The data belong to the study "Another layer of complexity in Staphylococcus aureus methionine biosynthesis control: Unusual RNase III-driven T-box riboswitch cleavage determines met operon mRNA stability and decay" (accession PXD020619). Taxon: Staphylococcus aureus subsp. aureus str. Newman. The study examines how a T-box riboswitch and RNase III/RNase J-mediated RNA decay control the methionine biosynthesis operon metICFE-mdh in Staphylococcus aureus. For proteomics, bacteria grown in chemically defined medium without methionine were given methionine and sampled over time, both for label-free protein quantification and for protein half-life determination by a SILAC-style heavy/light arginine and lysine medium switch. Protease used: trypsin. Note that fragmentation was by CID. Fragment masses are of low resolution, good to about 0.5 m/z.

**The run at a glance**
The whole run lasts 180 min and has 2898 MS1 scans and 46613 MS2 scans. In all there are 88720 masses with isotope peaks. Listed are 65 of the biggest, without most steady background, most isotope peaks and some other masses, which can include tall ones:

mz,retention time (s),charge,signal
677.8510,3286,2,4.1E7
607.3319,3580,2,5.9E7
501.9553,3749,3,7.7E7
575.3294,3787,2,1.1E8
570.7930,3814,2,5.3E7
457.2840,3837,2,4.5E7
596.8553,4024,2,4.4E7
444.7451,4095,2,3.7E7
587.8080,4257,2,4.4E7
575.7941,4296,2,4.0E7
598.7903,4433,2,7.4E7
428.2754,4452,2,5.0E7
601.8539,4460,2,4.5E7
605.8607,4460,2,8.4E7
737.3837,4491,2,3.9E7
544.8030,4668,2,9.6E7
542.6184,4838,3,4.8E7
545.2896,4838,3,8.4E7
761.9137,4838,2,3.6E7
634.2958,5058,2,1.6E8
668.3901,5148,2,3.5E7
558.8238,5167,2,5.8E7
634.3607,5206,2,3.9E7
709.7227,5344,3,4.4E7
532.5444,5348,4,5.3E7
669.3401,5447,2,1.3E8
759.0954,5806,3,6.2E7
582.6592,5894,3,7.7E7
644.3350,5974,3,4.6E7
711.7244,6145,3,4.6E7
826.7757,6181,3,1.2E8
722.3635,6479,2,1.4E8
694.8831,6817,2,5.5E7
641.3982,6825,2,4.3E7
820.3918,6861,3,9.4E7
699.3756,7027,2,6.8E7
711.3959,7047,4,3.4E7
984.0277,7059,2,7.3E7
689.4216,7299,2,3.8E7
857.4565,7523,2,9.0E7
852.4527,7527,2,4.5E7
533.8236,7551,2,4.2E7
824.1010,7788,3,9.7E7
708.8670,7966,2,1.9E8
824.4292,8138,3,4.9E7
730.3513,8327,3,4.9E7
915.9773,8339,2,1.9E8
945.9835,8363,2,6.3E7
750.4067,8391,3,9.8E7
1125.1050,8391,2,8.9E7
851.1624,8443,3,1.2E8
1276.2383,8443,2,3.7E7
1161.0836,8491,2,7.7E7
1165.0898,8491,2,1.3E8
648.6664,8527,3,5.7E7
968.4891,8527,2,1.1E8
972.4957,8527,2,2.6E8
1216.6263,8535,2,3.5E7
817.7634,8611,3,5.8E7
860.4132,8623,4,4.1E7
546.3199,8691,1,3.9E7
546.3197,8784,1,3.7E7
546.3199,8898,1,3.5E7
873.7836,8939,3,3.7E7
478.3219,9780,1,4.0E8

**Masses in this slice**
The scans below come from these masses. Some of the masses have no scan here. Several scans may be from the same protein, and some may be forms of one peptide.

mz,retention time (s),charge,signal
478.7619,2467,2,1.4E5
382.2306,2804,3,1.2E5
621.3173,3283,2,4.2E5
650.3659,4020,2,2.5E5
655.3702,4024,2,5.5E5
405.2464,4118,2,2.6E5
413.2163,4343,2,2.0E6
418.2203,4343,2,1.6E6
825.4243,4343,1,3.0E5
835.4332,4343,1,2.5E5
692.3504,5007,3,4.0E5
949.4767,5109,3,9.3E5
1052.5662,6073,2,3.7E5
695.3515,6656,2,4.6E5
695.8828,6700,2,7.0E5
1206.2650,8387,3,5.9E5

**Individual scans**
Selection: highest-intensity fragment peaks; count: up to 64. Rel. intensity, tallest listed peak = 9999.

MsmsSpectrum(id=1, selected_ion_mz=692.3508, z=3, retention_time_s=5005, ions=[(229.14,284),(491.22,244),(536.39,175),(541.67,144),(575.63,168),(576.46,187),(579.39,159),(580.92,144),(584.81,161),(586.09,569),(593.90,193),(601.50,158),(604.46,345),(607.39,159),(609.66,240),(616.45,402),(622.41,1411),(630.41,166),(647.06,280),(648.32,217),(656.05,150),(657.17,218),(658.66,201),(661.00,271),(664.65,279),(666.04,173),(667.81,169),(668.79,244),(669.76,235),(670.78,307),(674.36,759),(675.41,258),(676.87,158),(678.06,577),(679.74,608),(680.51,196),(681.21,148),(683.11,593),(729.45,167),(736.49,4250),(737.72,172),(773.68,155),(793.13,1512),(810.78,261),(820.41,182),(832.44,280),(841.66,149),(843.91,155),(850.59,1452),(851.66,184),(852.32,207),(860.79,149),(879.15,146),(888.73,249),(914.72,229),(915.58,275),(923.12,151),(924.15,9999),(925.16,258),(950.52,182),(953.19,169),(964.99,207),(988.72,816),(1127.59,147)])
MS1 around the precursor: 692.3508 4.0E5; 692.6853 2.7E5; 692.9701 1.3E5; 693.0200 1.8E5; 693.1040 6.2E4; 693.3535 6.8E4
Fragment annotation:
229.14,b2
491.22,b4
604.46,b5
609.66,b11²⁺
622.41,y12²⁺
736.49,y14²⁺
793.13,y15²⁺
832.44,b7
850.59,y16²⁺
924.15,y17²⁺
964.99,b18²⁺
988.72,y18²⁺
Candidate: VEFDIVEGDRGEQAANVVK (very high)

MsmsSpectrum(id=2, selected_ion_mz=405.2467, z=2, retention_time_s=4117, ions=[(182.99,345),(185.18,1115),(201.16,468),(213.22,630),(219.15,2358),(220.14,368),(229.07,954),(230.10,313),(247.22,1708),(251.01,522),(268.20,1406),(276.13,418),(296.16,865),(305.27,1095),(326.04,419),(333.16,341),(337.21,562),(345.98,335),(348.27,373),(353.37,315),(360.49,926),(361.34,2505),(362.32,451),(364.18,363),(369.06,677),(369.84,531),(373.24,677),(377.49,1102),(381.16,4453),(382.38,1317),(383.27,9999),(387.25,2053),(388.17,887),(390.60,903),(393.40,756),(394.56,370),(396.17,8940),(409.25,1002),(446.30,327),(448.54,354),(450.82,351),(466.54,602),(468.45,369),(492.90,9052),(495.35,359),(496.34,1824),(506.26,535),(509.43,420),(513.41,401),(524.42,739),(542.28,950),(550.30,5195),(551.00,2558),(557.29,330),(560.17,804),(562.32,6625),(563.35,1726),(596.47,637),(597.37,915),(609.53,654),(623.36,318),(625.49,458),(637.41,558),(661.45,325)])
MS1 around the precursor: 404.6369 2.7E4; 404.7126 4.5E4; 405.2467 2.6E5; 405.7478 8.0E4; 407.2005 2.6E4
Fragment annotation:
182.99,b2-H2O
201.16,b2
268.20,y2
296.16,b3-H2O
305.27,y5²⁺
383.27,y3
396.17,precursor-H2O²⁺
409.25,b4-H2O
496.34,y4
542.28,b5
609.53,y5
637.41,b6-H2O
Candidate: EALIDLK[Label:13C(6)15N(2)] (high)

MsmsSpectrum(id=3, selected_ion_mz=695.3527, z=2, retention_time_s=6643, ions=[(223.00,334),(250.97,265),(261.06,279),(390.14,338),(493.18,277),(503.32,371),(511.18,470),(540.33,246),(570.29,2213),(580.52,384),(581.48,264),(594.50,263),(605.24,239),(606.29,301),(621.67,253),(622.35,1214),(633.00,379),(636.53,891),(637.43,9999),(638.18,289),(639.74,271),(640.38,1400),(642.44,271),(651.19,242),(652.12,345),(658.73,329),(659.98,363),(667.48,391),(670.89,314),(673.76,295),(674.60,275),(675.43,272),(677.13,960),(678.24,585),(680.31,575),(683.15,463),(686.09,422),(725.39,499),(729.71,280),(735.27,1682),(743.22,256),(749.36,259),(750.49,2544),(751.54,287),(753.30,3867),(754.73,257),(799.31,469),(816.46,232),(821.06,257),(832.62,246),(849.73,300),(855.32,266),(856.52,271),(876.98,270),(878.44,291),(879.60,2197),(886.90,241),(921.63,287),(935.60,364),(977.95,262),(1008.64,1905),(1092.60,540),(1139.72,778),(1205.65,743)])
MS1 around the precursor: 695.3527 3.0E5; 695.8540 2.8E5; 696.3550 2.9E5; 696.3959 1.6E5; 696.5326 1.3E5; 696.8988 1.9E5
Fragment annotation:
493.18,b4-H2O
511.18,b4
540.33,y4
570.29,y9²⁺
622.35,b5-H2O
637.43,y5
640.38,b5
725.39,a6
735.27,b6-H2O
750.49,y6
751.54,y6 M+1
753.30,b6
879.60,y7
1008.64,y8
1092.60,b9
1139.72,y9
1205.65,b10
Candidate: SYMEEIPELIR[Label:13C(6)15N(4)] (very high)

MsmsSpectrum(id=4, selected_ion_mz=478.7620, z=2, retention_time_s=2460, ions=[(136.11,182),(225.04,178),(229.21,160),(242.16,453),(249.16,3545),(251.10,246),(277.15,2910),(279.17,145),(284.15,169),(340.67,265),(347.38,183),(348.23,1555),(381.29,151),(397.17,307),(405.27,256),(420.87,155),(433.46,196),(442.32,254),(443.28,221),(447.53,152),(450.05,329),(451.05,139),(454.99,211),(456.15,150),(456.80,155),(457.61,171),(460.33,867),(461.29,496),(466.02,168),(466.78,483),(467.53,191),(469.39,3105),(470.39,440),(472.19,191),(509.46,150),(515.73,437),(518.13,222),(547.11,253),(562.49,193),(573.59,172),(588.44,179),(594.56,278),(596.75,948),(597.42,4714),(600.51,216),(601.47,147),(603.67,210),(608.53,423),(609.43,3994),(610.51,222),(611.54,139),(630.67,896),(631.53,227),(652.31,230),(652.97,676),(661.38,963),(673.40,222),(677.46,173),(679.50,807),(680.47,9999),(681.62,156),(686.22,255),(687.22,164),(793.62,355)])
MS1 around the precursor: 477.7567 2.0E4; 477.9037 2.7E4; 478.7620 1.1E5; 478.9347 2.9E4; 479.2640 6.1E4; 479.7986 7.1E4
Fragment annotation:
249.16,a2
277.15,b2
348.23,b3
469.39,precursor-H2O²⁺
609.43,y5
610.51,y5 M+1
673.40,b6
680.47,y6
681.62,y6 M+1
793.62,y7
Candidate: YLAPVEEK[Label:13C(6)15N(2)] (high)

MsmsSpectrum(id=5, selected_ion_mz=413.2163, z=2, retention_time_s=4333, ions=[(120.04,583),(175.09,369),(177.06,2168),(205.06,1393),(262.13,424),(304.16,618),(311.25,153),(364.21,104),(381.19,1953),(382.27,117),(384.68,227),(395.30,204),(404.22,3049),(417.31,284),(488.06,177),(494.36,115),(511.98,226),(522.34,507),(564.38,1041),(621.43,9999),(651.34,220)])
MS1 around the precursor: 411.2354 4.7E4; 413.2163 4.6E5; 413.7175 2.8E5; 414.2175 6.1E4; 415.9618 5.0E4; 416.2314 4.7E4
Fragment annotation:
120.04,imm. F
175.09,y1
177.06,a2
205.06,b2
262.13,b3
304.16,y2
381.19,a4
384.68,y6²⁺
404.22,precursor-H2O²⁺
417.31,y3
522.34,b5
564.38,y4
621.43,y5
651.34,b6
Candidate: GFGFIER (very high)

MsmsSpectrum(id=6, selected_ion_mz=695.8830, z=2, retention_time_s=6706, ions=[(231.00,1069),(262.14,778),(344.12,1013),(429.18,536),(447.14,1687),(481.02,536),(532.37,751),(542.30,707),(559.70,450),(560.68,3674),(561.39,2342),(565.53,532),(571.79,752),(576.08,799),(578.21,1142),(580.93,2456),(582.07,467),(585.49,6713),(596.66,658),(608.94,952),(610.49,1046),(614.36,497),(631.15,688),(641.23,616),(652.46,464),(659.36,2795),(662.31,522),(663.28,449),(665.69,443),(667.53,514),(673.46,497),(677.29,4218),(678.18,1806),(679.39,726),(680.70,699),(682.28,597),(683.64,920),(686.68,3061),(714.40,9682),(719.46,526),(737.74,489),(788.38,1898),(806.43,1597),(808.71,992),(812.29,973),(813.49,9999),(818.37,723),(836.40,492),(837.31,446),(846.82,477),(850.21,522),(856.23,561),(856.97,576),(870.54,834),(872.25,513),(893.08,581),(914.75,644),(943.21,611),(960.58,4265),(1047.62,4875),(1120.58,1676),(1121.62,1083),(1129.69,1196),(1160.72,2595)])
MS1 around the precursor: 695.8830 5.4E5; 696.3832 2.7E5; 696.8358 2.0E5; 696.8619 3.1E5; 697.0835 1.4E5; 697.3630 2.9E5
Fragment annotation:
231.00,b2
262.14,y2
344.12,b3
578.21,b5
580.93,y10²⁺
585.49,y5
659.36,b6-H2O
677.29,b6
678.18,b6 M+1
686.68,precursor-H2O²⁺
714.40,y6
788.38,b7-H2O
806.43,b7
813.49,y7
960.58,y8
1047.62,y9
1129.69,b10
1160.72,y10
Candidate: TELSFVEPLISR (very high)

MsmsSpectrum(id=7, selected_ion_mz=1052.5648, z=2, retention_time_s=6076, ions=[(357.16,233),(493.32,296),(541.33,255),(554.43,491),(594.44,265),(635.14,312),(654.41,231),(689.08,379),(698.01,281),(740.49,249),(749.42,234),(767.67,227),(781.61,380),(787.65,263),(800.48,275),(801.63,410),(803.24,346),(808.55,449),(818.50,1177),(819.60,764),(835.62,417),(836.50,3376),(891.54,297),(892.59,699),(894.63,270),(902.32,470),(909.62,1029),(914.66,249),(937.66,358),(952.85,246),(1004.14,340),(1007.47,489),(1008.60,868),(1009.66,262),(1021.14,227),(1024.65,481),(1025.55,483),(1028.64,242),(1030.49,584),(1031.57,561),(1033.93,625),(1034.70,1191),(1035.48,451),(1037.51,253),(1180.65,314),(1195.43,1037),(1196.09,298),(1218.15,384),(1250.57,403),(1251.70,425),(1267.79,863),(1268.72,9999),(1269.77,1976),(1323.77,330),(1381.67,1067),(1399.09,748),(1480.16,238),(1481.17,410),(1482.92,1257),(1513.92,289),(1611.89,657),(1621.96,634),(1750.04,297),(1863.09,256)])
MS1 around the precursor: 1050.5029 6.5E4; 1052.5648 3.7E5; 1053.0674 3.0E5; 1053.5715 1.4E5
Fragment annotation:
493.32,b4
554.43,y5
594.44,a5
635.14,y11²⁺
781.61,y7
808.55,a7
818.50,b7-H2O
836.50,b7
891.54,y8-H2O
892.59,y8-NH3
909.62,y8
1024.65,y9
1251.70,y11-NH3
1268.72,y11
1269.77,y11 M+1
1323.77,b11
1381.67,y12
1482.92,y13
1611.89,y14
1621.96,b14
1750.04,b15
1863.09,b16
Candidate: K[Label:13C(6)15N(2)]NEIETLPFDQNLAQLSK[Label:13C(6)15N(2)] (very high)

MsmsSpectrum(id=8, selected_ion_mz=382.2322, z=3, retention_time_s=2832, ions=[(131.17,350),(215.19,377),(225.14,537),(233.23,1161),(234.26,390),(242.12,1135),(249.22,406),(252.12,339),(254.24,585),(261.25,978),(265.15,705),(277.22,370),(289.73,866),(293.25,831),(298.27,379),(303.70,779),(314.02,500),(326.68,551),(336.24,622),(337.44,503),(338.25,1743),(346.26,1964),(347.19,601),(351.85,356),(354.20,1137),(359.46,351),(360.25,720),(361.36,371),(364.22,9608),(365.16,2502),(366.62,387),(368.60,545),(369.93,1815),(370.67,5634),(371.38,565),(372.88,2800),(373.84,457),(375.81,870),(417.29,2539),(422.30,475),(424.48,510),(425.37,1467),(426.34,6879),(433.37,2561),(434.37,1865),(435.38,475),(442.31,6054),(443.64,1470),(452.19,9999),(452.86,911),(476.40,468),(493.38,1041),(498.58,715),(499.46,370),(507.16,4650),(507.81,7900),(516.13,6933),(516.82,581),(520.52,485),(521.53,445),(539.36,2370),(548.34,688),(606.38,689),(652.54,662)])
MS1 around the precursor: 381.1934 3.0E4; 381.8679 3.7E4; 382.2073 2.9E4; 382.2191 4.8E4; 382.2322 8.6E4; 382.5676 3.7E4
Fragment annotation:
242.12,b2
298.27,y2
338.25,b3-H2O
426.34,y3
452.19,y7²⁺
493.38,b4
516.13,y8²⁺
539.36,y4
606.38,b5
652.54,y5
Candidate: LQNHLIQLR[Label:13C(6)15N(4)] (very high)

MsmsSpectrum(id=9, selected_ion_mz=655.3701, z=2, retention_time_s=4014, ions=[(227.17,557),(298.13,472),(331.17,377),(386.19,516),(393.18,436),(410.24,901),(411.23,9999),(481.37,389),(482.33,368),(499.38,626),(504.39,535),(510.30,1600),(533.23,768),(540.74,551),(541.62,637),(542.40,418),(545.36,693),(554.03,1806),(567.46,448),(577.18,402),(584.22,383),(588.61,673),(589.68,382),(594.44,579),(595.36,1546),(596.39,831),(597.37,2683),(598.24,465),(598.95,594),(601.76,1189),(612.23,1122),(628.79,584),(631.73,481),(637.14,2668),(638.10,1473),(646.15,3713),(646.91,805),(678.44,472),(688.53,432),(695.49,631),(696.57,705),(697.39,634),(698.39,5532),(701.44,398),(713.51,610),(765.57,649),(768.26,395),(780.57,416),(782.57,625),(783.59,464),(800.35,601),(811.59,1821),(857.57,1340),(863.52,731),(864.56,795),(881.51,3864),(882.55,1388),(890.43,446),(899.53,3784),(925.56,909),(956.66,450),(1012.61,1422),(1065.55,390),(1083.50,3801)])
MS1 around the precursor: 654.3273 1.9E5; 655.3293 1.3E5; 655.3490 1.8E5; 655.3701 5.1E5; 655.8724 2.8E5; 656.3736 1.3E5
Fragment annotation:
227.17,b2
298.13,b3
393.18,y3-H2O
411.23,y3
481.37,b5-H2O
499.38,b5
510.30,y4
594.44,b6-H2O
595.36,b6-NH3
597.37,y5
598.24,y5 M+1
598.95,y11²⁺
646.15,precursor-H2O²⁺
695.49,b7-H2O
698.39,y6
713.51,b7
811.59,y7
881.51,b9-H2O
899.53,b9
925.56,y8
1012.61,y9
1065.55,y10-H2O
1083.50,y10
Candidate: LLASNLTSVPER[Label:13C(6)15N(4)] (very high)

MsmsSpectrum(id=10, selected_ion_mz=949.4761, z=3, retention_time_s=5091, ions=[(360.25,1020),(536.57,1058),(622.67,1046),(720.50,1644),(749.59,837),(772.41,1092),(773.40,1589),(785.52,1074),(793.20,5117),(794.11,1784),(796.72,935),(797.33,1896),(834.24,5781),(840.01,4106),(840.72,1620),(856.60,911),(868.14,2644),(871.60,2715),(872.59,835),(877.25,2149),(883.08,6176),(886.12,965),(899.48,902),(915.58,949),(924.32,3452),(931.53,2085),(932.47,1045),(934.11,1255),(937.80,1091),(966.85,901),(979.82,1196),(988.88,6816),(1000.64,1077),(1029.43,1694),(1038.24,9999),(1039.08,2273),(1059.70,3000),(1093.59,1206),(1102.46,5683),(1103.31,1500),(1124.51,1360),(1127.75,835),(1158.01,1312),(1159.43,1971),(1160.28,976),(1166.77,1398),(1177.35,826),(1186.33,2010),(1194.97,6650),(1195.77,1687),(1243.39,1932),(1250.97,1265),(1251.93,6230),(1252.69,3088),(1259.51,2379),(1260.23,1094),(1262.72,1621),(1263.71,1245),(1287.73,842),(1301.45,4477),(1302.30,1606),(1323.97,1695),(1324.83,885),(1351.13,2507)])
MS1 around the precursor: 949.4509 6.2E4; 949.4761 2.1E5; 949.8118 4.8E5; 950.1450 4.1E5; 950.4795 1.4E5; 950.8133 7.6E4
Fragment annotation:
793.20,y15²⁺ or b14-H2O²⁺
796.72,y22³⁺ or b22³⁺
840.01,y23³⁺
883.08,y24³⁺
924.32,y17²⁺
988.88,y18²⁺
1038.24,y19²⁺
1059.70,b19²⁺
1102.46,y20²⁺
1186.33,y11
1194.97,y22²⁺ or b22²⁺
1243.39,y12
1251.93,b23²⁺
1301.45,b24²⁺
1323.97,y24²⁺
Candidate: SLEEGQKVEFDIVEGDRGEQAANVVK (very high)

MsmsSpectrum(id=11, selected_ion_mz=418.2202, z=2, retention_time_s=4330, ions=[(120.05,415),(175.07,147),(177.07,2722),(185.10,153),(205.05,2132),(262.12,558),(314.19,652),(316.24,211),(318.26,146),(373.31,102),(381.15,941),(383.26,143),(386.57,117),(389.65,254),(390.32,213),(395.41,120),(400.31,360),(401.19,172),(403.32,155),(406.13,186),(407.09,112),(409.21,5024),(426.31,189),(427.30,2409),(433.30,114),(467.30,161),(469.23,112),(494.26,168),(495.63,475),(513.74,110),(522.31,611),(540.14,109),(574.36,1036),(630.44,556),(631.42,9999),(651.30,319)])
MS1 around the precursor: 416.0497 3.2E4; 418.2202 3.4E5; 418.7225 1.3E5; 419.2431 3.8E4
Relative to scan 5, the neutral mass is about 10.01 Da heavier. Recurring here: that scan's b2, b3, b5 and b6. Shifted by that mass, divided by the ion's charge: scan 5's y2 to 314.19, y3 to 427.30, y4 to 574.36, y5 to 631.42, y6²⁺ to 389.65.
Fragment annotation:
120.05,imm. F
177.07,a2
205.05,b2
262.12,b3
314.19,y2
316.24,y5²⁺
389.65,y6²⁺
427.30,y3
522.31,b5
574.36,y4
631.42,y5
651.30,b6
Candidate: GFGFIER[Label:13C(6)15N(4)] (very high)

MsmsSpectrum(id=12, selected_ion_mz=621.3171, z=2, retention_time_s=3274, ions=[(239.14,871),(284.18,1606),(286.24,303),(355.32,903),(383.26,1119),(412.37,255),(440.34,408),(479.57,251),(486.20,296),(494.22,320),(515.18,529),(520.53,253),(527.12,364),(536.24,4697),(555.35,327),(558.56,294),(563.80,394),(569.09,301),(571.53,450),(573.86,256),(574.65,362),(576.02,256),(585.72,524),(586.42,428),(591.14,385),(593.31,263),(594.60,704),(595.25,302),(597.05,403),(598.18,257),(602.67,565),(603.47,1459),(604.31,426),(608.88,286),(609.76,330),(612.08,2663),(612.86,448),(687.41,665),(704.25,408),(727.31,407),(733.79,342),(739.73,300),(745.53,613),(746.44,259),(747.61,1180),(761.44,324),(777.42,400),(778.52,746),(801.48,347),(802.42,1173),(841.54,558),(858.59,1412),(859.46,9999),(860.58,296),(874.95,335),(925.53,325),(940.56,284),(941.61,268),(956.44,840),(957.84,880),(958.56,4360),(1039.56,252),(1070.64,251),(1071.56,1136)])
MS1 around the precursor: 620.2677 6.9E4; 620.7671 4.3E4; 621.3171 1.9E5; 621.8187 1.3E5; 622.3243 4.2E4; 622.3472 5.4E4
Fragment annotation:
284.18,b3
286.24,y2
355.32,a4
383.26,b4
412.37,a5
440.34,b5
515.18,y4
536.24,y10²⁺
555.35,b6
586.42,y5
612.08,precursor-H2O²⁺
687.41,y6
727.31,b8
802.42,y7
859.46,y8
860.58,y8 M+1
940.56,y9-H2O
956.44,b10
958.56,y9
1070.64,b11-NH3
1071.56,y10
Candidate: VAIVGDTANDMK[Label:13C(6)15N(2)] (very high)

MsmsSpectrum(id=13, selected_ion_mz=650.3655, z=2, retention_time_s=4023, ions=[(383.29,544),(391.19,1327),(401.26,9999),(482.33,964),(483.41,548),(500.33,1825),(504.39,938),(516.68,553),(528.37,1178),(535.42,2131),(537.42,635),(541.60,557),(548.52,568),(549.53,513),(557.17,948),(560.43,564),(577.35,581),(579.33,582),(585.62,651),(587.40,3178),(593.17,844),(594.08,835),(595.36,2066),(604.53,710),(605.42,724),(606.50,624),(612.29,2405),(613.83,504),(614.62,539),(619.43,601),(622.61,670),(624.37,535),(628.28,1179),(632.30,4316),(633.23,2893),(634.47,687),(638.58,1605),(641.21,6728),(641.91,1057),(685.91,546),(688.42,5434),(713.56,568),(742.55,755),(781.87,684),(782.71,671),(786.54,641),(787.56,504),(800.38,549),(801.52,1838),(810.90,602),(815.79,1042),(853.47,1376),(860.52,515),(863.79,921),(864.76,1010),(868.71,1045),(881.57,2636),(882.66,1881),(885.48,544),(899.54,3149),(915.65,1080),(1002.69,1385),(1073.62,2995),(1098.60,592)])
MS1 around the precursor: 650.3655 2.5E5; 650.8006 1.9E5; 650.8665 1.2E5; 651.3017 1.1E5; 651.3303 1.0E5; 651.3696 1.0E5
Compared with scan 9, this peptide measures about 10.01 Da lighter. Shared peaks include that scan's b7 and b9. Shifted by that mass: that scan's y3 to 401.26, y4 to 500.33, y5 to 587.40, y6 to 688.42, y7 to 801.52.
Fragment annotation:
383.29,y3-H2O
401.26,y3
482.33,b5-NH3 or y4-H2O
500.33,y4
537.42,y10²⁺
587.40,y5
595.36,b6-NH3
612.29,b6
641.21,precursor-H2O²⁺
688.42,y6
713.56,b7
800.38,b8
801.52,y7
881.57,b9-H2O
882.66,b9-H2O M+1
899.54,b9
915.65,y8
1002.69,y9
1073.62,y10
Candidate: LLASNLTSVPER (very high)

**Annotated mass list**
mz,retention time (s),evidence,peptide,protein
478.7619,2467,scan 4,YLAPVEEK[Label:13C(6)15N(2)],ezrA
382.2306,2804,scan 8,LQNHLIQLR[Label:13C(6)15N(4)],ezrA
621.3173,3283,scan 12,VAIVGDTANDMK[Label:13C(6)15N(2)],Haloacid dehalogenase-like hydrolase (A0A0H3K6G3)
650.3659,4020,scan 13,LLASNLTSVPER,ezrA
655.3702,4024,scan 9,LLASNLTSVPER[Label:13C(6)15N(4)],ezrA
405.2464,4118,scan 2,EALIDLK[Label:13C(6)15N(2)],Haloacid dehalogenase-like hydrolase (A0A0H3K6G3)
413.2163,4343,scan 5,GFGFIER,cspC
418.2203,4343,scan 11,GFGFIER[Label:13C(6)15N(4)],cspC
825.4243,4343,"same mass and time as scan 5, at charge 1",GFGFIER,cspC
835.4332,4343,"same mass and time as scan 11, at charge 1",GFGFIER[Label:13C(6)15N(4)],cspC
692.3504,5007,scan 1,VEFDIVEGDRGEQAANVVK,cspC
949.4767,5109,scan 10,SLEEGQKVEFDIVEGDRGEQAANVVK,cspC
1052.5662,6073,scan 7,K[Label:13C(6)15N(2)]NEIETLPFDQNLAQLSK[Label:13C(6)15N(2)],ezrA
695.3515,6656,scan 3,SYMEEIPELIR[Label:13C(6)15N(4)],ezrA
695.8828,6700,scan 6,TELSFVEPLISR,ezrA
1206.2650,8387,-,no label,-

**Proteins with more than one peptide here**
- Scans 1, 5, 10 and 11: 3 peptides of Cold shock protein CspA (cspC, A0A0H3K7M2). These scans cover residues 14-20 and 40-65 of its 66 residues.
- Scans 2 and 12: 2 peptides of Haloacid dehalogenase-like hydrolase (NWMN_0517, A0A0H3K6G3). These scans cover residues 106-112 and 175-186 of its 227 residues.
- Scans 3, 4, 6, 7, 8, 9 and 13: 6 peptides of Septation ring formation regulator EzrA (ezrA, A6QHQ1). These scans cover residues 38-55, 80-87, 212-222, 263-274, 402-410 and 434-445 of its 564 residues.